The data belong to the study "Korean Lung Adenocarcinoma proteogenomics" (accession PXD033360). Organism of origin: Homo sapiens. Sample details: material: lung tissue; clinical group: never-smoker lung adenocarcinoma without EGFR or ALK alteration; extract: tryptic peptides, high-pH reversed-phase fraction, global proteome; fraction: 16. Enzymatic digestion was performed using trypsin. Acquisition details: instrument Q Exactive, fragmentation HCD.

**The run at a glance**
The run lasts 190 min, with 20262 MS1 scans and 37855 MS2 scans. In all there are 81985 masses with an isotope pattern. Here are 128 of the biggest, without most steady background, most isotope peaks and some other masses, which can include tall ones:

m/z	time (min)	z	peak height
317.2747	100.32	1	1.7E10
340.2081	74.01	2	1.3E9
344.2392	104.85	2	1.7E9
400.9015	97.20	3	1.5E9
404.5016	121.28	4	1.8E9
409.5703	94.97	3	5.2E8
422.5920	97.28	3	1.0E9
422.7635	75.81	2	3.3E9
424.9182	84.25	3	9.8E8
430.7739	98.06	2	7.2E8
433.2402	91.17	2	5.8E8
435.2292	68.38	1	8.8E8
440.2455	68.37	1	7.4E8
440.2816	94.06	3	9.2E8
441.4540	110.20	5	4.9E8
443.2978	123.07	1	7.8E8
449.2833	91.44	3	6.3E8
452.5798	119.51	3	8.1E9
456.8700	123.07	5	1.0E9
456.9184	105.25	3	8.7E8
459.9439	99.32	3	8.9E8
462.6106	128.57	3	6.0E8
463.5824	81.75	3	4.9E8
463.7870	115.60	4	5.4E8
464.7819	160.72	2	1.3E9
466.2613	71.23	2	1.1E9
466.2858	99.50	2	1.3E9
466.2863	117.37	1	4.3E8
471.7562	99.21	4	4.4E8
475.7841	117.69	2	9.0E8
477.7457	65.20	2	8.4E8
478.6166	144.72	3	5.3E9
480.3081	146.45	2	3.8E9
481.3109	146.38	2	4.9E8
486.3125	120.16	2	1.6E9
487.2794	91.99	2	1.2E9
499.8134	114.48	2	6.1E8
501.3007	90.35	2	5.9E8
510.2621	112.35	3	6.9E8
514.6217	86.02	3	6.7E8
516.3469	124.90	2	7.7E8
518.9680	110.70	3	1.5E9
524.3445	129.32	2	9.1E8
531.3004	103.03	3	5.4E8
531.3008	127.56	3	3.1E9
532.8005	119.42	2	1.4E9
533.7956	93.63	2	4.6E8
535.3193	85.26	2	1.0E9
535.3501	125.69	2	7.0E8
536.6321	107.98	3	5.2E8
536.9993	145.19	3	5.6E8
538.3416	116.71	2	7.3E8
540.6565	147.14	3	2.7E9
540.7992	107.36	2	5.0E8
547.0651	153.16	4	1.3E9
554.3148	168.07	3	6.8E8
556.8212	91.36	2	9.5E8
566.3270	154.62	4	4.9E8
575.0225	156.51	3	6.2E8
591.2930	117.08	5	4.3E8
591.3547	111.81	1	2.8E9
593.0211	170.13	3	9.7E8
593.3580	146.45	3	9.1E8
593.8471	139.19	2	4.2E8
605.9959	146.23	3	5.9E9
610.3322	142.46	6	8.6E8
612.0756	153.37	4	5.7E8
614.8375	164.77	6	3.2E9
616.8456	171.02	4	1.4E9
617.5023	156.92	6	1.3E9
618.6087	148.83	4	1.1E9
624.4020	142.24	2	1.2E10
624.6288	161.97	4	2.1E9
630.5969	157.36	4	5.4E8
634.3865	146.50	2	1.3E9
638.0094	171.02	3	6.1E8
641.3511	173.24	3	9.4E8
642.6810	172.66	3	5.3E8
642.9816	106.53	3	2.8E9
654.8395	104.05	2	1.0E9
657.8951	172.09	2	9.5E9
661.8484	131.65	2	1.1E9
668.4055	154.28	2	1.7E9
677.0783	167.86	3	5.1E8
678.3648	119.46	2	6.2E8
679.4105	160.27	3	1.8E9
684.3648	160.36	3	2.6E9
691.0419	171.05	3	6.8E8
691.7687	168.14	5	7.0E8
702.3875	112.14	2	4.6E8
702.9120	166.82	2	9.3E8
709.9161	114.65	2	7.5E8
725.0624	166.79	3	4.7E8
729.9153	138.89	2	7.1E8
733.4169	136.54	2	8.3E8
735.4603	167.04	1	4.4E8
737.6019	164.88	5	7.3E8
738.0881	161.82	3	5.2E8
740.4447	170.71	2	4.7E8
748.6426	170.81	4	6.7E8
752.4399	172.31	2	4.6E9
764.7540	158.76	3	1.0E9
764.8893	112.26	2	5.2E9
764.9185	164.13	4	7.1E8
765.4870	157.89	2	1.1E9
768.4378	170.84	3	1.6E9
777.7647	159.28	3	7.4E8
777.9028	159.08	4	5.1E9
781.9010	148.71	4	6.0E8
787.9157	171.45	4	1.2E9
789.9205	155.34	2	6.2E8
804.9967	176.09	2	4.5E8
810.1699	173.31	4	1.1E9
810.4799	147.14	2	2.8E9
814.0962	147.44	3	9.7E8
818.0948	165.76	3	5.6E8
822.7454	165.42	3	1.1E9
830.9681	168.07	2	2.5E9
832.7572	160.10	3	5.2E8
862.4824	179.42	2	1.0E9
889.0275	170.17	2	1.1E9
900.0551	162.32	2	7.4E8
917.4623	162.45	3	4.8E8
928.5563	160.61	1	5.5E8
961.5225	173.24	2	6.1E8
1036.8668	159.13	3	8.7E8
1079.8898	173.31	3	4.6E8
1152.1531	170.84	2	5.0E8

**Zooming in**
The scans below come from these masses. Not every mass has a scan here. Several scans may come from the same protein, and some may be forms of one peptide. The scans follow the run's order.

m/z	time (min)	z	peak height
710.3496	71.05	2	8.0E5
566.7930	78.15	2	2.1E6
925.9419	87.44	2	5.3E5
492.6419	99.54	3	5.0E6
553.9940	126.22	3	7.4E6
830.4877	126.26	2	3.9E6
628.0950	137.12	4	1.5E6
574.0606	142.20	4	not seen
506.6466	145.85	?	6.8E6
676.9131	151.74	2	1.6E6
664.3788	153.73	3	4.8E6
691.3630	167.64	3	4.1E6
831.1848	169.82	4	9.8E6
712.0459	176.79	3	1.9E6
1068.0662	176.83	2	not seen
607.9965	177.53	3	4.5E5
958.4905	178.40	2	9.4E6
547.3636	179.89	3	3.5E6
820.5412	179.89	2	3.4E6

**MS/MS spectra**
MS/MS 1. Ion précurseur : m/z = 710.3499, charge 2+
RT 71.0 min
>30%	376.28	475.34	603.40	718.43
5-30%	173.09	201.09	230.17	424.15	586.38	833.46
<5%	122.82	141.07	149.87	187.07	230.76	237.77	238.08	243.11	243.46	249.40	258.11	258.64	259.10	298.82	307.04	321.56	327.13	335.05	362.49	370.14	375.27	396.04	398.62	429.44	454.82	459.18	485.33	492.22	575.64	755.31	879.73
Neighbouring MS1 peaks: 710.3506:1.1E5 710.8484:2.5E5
Marked peaks: 173.09 [a2] | 187.07 [internal EG] | 201.09 [b2] | 230.17 [intact tag] | 243.11 [internal NQ] | 258.11 [b3] | 259.10 [internal GSN] | 327.13 [b4-H2O] | 376.28 [y1] | 459.18 [b5] | 475.34 [y2] | 586.38 [y3-NH3] | 603.40 [y3] | 718.43 [y4] | 833.46 [y5]
Leading candidate: AEGSNQDDQVK[+229.1629] [0.99]

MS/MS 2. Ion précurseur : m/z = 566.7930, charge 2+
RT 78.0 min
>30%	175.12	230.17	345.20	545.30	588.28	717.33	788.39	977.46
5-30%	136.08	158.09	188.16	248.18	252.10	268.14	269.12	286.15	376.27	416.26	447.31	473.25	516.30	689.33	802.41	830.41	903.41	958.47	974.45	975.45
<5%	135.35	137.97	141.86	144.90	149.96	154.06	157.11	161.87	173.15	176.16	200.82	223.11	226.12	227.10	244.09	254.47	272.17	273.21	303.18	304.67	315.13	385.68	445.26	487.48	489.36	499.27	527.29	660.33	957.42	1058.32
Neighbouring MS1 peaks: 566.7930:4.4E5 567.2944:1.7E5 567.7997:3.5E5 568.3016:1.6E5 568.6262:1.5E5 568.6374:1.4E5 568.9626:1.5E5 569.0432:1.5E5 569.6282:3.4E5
Marked peaks: 157.11 [y1-H2O] | 158.09 [y1-NH3] | 175.12 [y1] | 230.17 [intact tag] | 244.09 [internal GAD] | 286.15 [y2-NH3] | 303.18 [y2] | 345.20 [b1] | 416.26 [y3] | 445.26 [a3] | 473.25 [b3] | 527.29 [y4-H2O] | 545.30 [y4] | 588.28 [b4] | 660.33 [y5] | 689.33 [a5] | 717.33 [b5] | 788.39 [y7] | 802.41 [a6] | 830.41 [b6] | 958.47 [b7]
Leading candidate: [+229.1629]-DGADEIQR [0.99]

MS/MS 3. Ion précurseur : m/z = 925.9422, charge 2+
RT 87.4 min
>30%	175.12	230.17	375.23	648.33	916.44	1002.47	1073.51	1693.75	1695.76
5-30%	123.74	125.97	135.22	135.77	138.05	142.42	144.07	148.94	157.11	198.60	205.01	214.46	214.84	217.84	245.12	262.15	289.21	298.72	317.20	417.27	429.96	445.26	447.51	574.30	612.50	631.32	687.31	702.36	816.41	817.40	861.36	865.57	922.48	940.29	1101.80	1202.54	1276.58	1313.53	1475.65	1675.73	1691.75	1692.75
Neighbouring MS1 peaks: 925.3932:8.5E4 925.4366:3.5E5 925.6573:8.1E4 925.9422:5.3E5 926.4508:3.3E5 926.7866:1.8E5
Marked peaks: 157.11 [y1-H2O] | 175.12 [y1] | 230.17 [intact tag] | 245.12 [y2-NH3] | 262.15 [y2] | 289.21 [a1] | 317.20 [b1] | 375.23 [y3] | 417.27 [a2] | 445.26 [b2] | 574.30 [b3] | 631.32 [b4] | 648.33 [y6] | 702.36 [b5] | 816.41 [b6] | 916.44 [prec-H2O(2+)] | 1002.47 [b8] | 1073.51 [b9] | 1202.54 [b10] | 1276.58 [y13] | 1475.65 [b13]
Leading candidate: [+229.1629]-SQEGANGEAESGELSR at M+1 [0.99]

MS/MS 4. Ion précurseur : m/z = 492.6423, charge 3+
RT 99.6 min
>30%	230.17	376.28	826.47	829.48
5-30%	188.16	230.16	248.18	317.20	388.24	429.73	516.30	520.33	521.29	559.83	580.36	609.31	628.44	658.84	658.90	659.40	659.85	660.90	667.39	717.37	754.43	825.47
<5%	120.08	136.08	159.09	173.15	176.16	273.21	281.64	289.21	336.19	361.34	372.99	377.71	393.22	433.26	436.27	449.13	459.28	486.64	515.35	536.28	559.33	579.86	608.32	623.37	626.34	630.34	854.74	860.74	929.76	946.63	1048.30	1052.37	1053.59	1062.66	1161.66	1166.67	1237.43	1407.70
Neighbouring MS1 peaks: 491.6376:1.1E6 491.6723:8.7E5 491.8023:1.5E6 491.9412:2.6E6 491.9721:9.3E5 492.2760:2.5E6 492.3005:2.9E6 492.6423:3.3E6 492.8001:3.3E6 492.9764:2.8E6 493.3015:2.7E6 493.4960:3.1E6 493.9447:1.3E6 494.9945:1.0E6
Marked peaks: 230.17 [intact tag] | 289.21 [a1] | 317.20 [b1] | 376.28 [y1] | 388.24 [b2] | 459.28 [b3] | 486.64 [prec-NH3(3+)] | 515.35 [y2-NH3] | 516.30 [b4] | 579.86 [y9(2+)] | 580.36 [y9(2+) 13C] | 628.44 [y3-NH3] | 630.34 [b5] | 717.37 [b6]
Leading candidate: [+229.1629]-SAAGNSILRK[+229.1629] at M+1 [0.99]

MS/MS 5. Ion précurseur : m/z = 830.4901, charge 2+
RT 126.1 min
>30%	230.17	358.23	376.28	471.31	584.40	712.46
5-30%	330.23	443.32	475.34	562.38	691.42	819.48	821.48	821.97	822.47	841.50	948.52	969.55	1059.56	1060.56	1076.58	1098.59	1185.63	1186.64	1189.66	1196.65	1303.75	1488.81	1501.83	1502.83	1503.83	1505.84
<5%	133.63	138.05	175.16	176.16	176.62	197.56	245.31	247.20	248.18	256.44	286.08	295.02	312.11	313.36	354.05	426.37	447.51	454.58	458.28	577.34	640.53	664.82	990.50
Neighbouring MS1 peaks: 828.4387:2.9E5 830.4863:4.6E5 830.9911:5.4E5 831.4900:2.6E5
Marked peaks: 230.17 [intact tag] | 330.23 [a1] | 358.23 [b1] | 376.28 [y1] | 443.32 [a2] | 471.31 [b2] | 475.34 [y2] | 562.38 [y3] | 584.40 [b3] | 691.42 [y4] | 712.46 [b4] | 819.48 [y5] | 821.48 [prec-H2O(2+)] | 821.97 [prec-NH3(2+)] | 841.50 [b5] | 948.52 [y6] | 969.55 [b6] | 1059.56 [y7-NH3] | 1060.56 [y7-NH3 13C] | 1076.58 [y7] | 1098.59 [b7] | 1185.63 [b8] | 1186.64 [b8 13C] | 1189.66 [y8]
Leading candidate: [+229.1629]-QLLQEQESVK[+229.1629] [0.99]

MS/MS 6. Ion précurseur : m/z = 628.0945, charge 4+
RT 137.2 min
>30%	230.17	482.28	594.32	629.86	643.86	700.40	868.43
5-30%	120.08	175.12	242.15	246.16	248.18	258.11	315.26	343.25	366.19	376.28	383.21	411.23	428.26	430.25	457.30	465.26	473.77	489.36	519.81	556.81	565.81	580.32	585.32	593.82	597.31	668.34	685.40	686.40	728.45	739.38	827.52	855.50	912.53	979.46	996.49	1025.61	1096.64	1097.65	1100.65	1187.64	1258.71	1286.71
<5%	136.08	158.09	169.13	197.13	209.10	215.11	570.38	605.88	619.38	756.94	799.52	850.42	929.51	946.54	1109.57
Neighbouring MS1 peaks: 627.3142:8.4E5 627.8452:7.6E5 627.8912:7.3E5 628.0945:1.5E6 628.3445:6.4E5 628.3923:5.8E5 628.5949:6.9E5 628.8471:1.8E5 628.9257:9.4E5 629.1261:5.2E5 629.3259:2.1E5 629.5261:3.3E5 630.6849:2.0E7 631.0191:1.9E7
Marked peaks: 158.09 [y1-NH3] | 175.12 [y1] | 209.10 [internal HA] | 230.17 [intact tag] | 242.15 [internal IQ] | 246.16 [y2] | 258.11 [internal QE] | 366.19 [y3-NH3] | 383.21 [y3] | 430.25 [b5(2+)] | 465.26 [y4-NH3] | 473.77 [b6(2+)] | 482.28 [y4] | 556.81 [b8-H2O(2+)] | 565.81 [b8(2+)] | 585.32 [b9-H2O(2+)] | 594.32 [b9(2+)] | 597.31 [y5] | 643.86 [b10(2+)] | 668.34 [y6] | 700.40 [b11(2+)] | 739.38 [y7] | 756.94 [b12(2+)] | 850.42 [y8-H2O] | 868.43 [y8] | 929.51 [b6-NH3] | 946.54 [b6] | 979.46 [y9-NH3] | 996.49 [y9] | 1109.57 [y10] | 1187.64 [b9] | 1258.71 [a10] | 1286.71 [b10]
Leading candidate: [+229.1629]-RTMIQSPSGVILQEAADVHAR at M+1 [0.99]

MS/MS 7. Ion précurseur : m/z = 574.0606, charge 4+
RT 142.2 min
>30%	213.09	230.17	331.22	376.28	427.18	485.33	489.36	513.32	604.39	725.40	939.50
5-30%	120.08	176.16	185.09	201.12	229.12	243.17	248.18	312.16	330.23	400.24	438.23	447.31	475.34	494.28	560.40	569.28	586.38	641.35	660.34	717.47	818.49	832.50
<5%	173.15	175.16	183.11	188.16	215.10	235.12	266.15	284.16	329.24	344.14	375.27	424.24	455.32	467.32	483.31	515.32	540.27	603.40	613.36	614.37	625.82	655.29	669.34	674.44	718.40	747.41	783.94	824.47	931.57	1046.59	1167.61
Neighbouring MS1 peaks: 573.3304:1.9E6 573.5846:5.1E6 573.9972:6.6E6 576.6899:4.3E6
Marked peaks: no assignments
Leading candidate: unassigned

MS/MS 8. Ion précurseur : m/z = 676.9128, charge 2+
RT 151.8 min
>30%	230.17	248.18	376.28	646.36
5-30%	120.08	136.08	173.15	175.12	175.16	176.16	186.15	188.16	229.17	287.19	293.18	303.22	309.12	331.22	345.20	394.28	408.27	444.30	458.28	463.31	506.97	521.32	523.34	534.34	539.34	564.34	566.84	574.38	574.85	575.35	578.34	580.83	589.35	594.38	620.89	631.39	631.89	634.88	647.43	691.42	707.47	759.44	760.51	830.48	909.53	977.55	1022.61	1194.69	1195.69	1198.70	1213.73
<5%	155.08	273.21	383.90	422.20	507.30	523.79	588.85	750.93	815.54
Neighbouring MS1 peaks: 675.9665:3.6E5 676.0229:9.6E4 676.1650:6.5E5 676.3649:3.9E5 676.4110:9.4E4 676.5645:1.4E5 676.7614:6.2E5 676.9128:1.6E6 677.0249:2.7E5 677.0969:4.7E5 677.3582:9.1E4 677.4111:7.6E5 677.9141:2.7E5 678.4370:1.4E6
Marked peaks: 120.08 [immonium F] | 230.17 [intact tag] | 303.22 [a1] | 331.22 [b1] | 376.28 [y1] | 444.30 [b2] | 523.34 [y2] | 594.38 [y3] | 646.36 [b4] | 707.47 [y4] | 759.44 [b5] | 830.48 [b6] | 909.53 [y6] | 977.55 [b7] | 1022.61 [y7]
Leading candidate: [+229.1629]-TLSDIAFK[+229.1629] [0.99]

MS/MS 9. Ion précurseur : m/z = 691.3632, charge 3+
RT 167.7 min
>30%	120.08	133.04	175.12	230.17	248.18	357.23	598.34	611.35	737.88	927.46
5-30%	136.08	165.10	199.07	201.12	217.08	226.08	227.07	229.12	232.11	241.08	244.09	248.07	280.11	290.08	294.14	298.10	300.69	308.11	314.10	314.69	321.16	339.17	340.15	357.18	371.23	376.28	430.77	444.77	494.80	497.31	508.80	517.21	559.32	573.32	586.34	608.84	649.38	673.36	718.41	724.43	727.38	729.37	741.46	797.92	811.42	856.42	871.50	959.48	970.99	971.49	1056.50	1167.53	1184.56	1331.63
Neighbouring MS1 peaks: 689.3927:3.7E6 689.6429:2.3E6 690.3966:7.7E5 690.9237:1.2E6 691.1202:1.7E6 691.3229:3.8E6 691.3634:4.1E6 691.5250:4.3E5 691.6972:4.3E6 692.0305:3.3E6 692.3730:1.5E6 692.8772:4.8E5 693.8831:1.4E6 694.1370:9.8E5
Marked peaks: 120.08 [immonium F] | 136.08 [immonium Y] | 175.12 [y1] | 230.17 [intact tag] | 314.69 [b3(2+)] | 321.16 [y2-NH3] | 371.23 [b4(2+)] | 444.77 [b5(2+)] | 497.31 [b2-NH3] | 508.80 [b6(2+)] | 573.32 [b7(2+)] | 598.34 [y4] | 608.84 [b8(2+)] | 611.35 [b3-NH3] | 673.36 [b9(2+)] | 724.43 [b4-NH3] | 727.38 [y5] | 737.88 [b10(2+)] | 741.46 [b4] | 811.42 [b11(2+)] | 856.42 [y6] | 871.50 [b5-NH3] | 927.46 [y7] | 1056.50 [y8] | 1167.53 [y9-NH3] | 1184.56 [y9] | 1331.63 [y10]
Leading candidate: [+229.1629]-RQNLFQEAEEFLYR [0.99]

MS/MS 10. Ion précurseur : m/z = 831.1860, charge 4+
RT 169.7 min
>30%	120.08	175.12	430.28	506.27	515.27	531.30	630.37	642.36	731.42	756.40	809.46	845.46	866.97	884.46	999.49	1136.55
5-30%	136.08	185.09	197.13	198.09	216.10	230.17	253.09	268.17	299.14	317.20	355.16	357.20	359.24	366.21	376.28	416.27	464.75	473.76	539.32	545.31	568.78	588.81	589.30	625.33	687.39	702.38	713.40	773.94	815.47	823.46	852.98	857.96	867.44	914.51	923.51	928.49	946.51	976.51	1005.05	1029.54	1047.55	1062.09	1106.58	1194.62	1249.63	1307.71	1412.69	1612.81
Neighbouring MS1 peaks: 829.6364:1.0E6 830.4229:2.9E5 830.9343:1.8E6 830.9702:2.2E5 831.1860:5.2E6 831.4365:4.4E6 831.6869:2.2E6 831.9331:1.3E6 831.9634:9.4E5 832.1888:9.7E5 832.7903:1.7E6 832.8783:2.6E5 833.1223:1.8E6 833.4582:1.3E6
Marked peaks: 120.08 [immonium F] | 136.08 [immonium Y] | 175.12 [y1] | 198.09 [internal TN-H2O] | 216.10 [internal TN] | 230.17 [intact tag] | 253.09 [internal HD] | 317.20 [b1] | 355.16 [internal PDAA] | 359.24 [y3] | 416.27 [b2] | 430.28 [y4] | 531.30 [b3] | 545.31 [y5] | 568.78 [y10(2+)] | 630.37 [b4] | 642.36 [y6] | 713.40 [b5-H2O] | 731.42 [b5] | 756.40 [y7] | 845.46 [b6] | 867.44 [y8-NH3] | 884.46 [y8] | 928.49 [b7-H2O] | 946.51 [b7] | 999.49 [y9] | 1029.54 [b8-H2O] | 1047.55 [b8] | 1136.55 [y10] | 1194.62 [b9] | 1249.63 [y11] | 1307.71 [b10] | 1412.69 [y12] | 1612.81 [y14]
Leading candidate: [+229.1629]-SVDVTNTTFLLM[+15.9949]AASIYLHDQNPDAALR [0.90]

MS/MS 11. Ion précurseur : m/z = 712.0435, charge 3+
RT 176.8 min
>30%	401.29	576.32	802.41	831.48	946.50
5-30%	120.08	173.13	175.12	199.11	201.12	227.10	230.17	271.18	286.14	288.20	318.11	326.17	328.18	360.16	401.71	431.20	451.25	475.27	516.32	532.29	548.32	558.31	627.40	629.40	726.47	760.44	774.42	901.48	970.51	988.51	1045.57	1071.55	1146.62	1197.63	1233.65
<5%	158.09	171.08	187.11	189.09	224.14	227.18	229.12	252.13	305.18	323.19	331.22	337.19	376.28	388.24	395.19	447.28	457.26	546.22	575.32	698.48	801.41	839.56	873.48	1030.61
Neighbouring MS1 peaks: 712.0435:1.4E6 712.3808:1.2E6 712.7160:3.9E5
Marked peaks: 158.09 [y1-NH3] | 171.08 [internal ST-H2O] | 173.13 [internal TV-CO] | 175.12 [y1] | 187.11 [internal VS] | 189.09 [internal ST] | 199.11 [internal TP] | 201.12 [internal TV] | 227.10 [internal PE] | 227.18 [internal LI] | 229.12 [internal EV] | 230.17 [intact tag] | 271.18 [y2-NH3] | 286.14 [internal STP] | 288.20 [y2] | 318.11 [internal DAM] | 326.17 [internal PEV] | 331.22 [b1] | 360.16 [internal MLD] | 388.24 [b2] | 401.29 [y3] | 431.20 [internal DAML] | 447.28 [a3] | 457.26 [b3-H2O] | 475.27 [b3] | 516.32 [y4] | 548.32 [a4] | 558.31 [b4-H2O] | 576.32 [b4] | 629.40 [y5] | 760.44 [y6] | 774.42 [a6] | 802.41 [b6] | 831.48 [y7] | 873.48 [a7] | 901.48 [b7] | 946.50 [y8] | 970.51 [b8-H2O] | 988.51 [b8] | 1045.57 [y9] | 1071.55 [b9-H2O] | 1146.62 [y10] | 1233.65 [y11]
Leading candidate: [+229.1629]-TGSTPEVSTVDAMLDLIR [0.99]

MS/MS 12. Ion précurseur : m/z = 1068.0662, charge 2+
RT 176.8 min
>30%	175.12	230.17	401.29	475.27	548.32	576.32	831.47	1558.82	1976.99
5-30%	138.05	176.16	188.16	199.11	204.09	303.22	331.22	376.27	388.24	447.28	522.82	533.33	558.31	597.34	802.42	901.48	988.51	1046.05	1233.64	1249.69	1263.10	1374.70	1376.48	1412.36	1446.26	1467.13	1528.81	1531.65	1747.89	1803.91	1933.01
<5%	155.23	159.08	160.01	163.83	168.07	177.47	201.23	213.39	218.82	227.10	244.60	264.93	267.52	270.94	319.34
Marked peaks: 175.12 [y1] | 199.11 [internal TP] | 227.10 [internal PE] | 230.17 [intact tag] | 303.22 [a1] | 331.22 [b1] | 388.24 [b2] | 401.29 [y3] | 447.28 [a3] | 475.27 [b3] | 548.32 [a4] | 558.31 [b4-H2O] | 576.32 [b4] | 802.42 [b6] | 831.47 [y7] | 901.48 [b7] | 988.51 [b8] | 1233.64 [y11] | 1374.70 [b12] | 1558.82 [y14] | 1803.91 [y17]
Leading candidate: [+229.1629]-TGSTPEVSTVDAMLDLIR at M+1 [0.99]

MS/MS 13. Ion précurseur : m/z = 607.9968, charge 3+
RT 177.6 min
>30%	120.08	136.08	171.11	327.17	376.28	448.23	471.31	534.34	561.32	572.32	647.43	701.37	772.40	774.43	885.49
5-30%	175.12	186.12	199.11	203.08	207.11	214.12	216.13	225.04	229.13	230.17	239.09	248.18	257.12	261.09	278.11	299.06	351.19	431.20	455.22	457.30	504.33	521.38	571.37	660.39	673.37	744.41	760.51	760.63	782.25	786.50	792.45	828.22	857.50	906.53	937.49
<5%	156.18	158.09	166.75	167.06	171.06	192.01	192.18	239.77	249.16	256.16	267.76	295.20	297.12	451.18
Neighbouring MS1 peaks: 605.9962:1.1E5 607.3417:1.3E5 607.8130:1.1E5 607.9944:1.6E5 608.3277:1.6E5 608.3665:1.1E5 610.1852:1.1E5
Marked peaks: 136.08 [immonium Y] | 158.09 [y1-NH3] | 171.11 [internal GL] | 175.12 [y1] | 186.12 [internal NV-CO] | 203.08 [internal AM] | 214.12 [internal NV] | 229.13 [y2-NH3] | 230.17 [intact tag] | 278.11 [internal YN] | 431.20 [y4-NH3] | 448.23 [y4] | 457.30 [b3] | 561.32 [y5] | 572.32 [b4] | 660.39 [y6] | 673.37 [a5] | 701.37 [b5] | 744.41 [a6] | 772.40 [b6] | 774.43 [y7] | 885.49 [b7] | 937.49 [y8]
Leading candidate: [+229.1629]-GGLDEALYNVIAMAR [0.99]

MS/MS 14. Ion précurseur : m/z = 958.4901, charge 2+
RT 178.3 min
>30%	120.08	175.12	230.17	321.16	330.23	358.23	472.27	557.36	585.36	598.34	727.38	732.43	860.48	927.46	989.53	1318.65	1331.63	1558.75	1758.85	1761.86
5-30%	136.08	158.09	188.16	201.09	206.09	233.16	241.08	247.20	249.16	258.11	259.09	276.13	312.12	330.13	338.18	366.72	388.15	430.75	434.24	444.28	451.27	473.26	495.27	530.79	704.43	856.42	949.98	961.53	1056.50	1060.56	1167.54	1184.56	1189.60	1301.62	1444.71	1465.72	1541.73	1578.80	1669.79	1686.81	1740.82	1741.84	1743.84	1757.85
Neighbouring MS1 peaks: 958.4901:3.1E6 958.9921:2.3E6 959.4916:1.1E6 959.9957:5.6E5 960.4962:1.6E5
Relative to scan 9, the neutral mass is about 156.10 Da lighter. The peaks in common include that scan's y1, y4, y5, y6, y7, y8, y9 and y10. Shifted by that mass: that scan's b4 to 585.36 (b3 here).
Marked peaks: 120.08 [immonium F] | 136.08 [immonium Y] | 158.09 [y1-NH3] | 175.12 [y1] | 201.09 [internal EA] | 230.17 [intact tag] | 241.08 [internal EE-H2O] | 258.11 [internal QE] | 259.09 [internal EE] | 276.13 [internal FQ] | 312.12 [internal EAE-H2O] | 321.16 [y2-NH3] | 330.13 [internal EAE] | 330.23 [a1] | 338.18 [y2] | 358.23 [b1] | 434.24 [y3-NH3] | 444.28 [a2] | 451.27 [y3] | 472.27 [b2] | 557.36 [a3] | 585.36 [b3] | 598.34 [y4] | 704.43 [a4] | 727.38 [y5] | 732.43 [b4] | 856.42 [y6] | 860.48 [b5] | 927.46 [y7] | 949.98 [prec-NH3(2+)] | 961.53 [a6] | 989.53 [b6] | 1056.50 [y8] | 1060.56 [b7] | 1167.54 [y9-NH3] | 1184.56 [y9] | 1189.60 [b8] | 1301.62 [b9-NH3] | 1318.65 [b9] | 1331.63 [y10] | 1444.71 [y11] | 1465.72 [b10] | 1541.73 [y12-NH3] | 1558.75 [y12] | 1578.80 [b11]
Leading candidate: [+229.1629]-QNLFQEAEEFLYR [0.99]

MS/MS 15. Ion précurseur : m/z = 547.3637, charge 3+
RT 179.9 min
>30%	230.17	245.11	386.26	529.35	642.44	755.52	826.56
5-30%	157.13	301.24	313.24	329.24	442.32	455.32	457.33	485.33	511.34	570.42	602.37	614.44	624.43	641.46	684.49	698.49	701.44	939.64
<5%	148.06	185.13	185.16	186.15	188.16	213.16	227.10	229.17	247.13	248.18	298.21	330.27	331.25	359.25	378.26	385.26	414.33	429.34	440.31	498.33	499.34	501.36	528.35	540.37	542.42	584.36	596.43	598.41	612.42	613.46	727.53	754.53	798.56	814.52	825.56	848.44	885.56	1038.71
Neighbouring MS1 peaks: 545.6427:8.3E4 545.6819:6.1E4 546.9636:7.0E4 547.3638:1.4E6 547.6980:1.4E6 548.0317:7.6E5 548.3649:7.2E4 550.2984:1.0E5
Marked peaks: 148.06 [y1] | 157.13 [internal LA-CO] | 185.13 [internal LA] | 185.16 [internal LV-CO] | 213.16 [internal LV] | 227.10 [y2-H2O] | 230.17 [intact tag] | 245.11 [y2] | 298.21 [internal LLA] | 301.24 [a1] | 329.24 [b1] | 414.33 [a2] | 429.34 [internal VK[+229.1629]-CO] | 442.32 [b2] | 455.32 [internal K[+229.1629]P] | 457.33 [internal VK[+229.1629]] | 501.36 [a3] | 511.34 [b3-H2O] | 529.35 [b3] | 570.42 [internal LVK[+229.1629]] | 584.36 [y3-H2O] | 602.37 [y3] | 614.44 [a4] | 624.43 [b4-H2O] | 641.46 [internal ALVK[+229.1629]] | 642.44 [b4] | 698.49 [b9(2+)] | 701.44 [y4] | 727.53 [a5] | 755.52 [b5] | 798.56 [a6] | 814.52 [y5] | 826.56 [b6] | 885.56 [y6] | 939.64 [b7] | 1038.71 [b8]
Leading candidate: [+229.1629]-VLSLLALVK[+229.1629]PE [0.99]

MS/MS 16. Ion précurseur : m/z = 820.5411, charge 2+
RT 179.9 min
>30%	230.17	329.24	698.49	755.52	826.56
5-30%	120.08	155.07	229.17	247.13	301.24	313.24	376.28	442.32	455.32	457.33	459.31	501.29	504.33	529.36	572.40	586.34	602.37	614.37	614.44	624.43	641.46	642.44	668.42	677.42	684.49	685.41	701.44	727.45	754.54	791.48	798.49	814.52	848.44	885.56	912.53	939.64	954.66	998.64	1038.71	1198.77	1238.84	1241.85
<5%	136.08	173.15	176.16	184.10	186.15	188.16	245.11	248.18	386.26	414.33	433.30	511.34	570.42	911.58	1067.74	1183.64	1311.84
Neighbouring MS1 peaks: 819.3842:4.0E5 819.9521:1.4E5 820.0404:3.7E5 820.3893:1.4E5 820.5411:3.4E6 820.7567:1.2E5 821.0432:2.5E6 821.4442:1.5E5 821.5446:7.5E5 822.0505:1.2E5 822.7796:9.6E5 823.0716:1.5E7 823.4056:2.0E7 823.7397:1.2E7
Same neutral mass as scan 15, at another charge and at about the same time. The peaks in common include scan 15's b7, b8, b9(2+), y2, y3, y4, y5 and y6.
Marked peaks: 230.17 [intact tag] | 245.11 [y2] | 301.24 [a1] | 329.24 [b1] | 414.33 [a2] | 442.32 [b2] | 455.32 [internal K[+229.1629]P] | 457.33 [internal VK[+229.1629]] | 511.34 [b3-H2O] | 529.36 [b3] | 570.42 [internal LVK[+229.1629]] | 602.37 [y3] | 614.44 [a4] | 624.43 [b4-H2O] | 641.46 [internal ALVK[+229.1629]] | 642.44 [b4] | 698.49 [b9(2+)] | 701.44 [y4] | 755.52 [b5] | 814.52 [y5] | 826.56 [b6] | 885.56 [y6] | 939.64 [b7] | 998.64 [y7] | 1038.71 [b8] | 1198.77 [y9] | 1311.84 [y10]
Leading candidate: [+229.1629]-VLSLLALVK[+229.1629]PE [0.99]

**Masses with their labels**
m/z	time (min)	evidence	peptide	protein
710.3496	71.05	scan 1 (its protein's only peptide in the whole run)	AEGSNQDDQVK[+229.1629]	GIMAP2 (rests on one peptide)
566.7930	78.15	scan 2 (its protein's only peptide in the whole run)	[+229.1629]-DGADEIQR	NXNL1 (rests on one peptide)
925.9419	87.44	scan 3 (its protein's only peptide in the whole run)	[+229.1629]-SQEGANGEAESGELSR at M+1	RABEP2 (rests on one peptide)
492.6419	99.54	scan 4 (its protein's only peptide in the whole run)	[+229.1629]-SAAGNSILRK[+229.1629] at M+1	GIMAP2 (rests on one peptide)
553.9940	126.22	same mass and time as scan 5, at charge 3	[+229.1629]-QLLQEQESVK[+229.1629]	DSP
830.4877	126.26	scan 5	[+229.1629]-QLLQEQESVK[+229.1629]	DSP
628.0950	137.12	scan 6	[+229.1629]-RTMIQSPSGVILQEAADVHAR at M+1	DSP
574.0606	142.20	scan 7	unassigned	-
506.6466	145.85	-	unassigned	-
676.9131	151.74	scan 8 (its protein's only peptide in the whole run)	[+229.1629]-TLSDIAFK[+229.1629]	MCF2L (rests on one peptide)
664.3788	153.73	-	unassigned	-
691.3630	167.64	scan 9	[+229.1629]-RQNLFQEAEEFLYR	PSME2
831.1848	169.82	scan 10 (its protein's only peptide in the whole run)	[+229.1629]-SVDVTNTTFLLM[+15.9949]AASIYLHDQNPDAALR	COPE (rests on one peptide)
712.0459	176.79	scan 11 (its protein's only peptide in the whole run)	[+229.1629]-TGSTPEVSTVDAMLDLIR	SLC1A1 (rests on one peptide)
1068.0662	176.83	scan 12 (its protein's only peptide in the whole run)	[+229.1629]-TGSTPEVSTVDAMLDLIR at M+1	SLC1A1 (rests on one peptide)
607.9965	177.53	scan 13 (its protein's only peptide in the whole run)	[+229.1629]-GGLDEALYNVIAMAR	SECISBP2L (rests on one peptide)
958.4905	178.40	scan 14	[+229.1629]-QNLFQEAEEFLYR	PSME2
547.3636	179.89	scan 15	[+229.1629]-VLSLLALVK[+229.1629]PE	PSME2
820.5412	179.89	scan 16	[+229.1629]-VLSLLALVK[+229.1629]PE	PSME2

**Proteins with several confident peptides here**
- Scans 1 and 4: 2 peptides of GTPase IMAP family member 2 (GIMAP2, Q9UG22). These scans cover residues 36-45 and 186-196 of its 337 residues.
- Scans 5 and 6: 2 peptides of Desmoplakin (DSP, P15924). These scans cover residues 982-1002 and 1667-1676 of its 2871 residues.
- Scans 9, 14, 15 and 16: 3 peptides of Proteasome activator complex subunit 2 (PSME2, Q9UL46). These scans cover residues 21-34 and 100-110 of its 239 residues.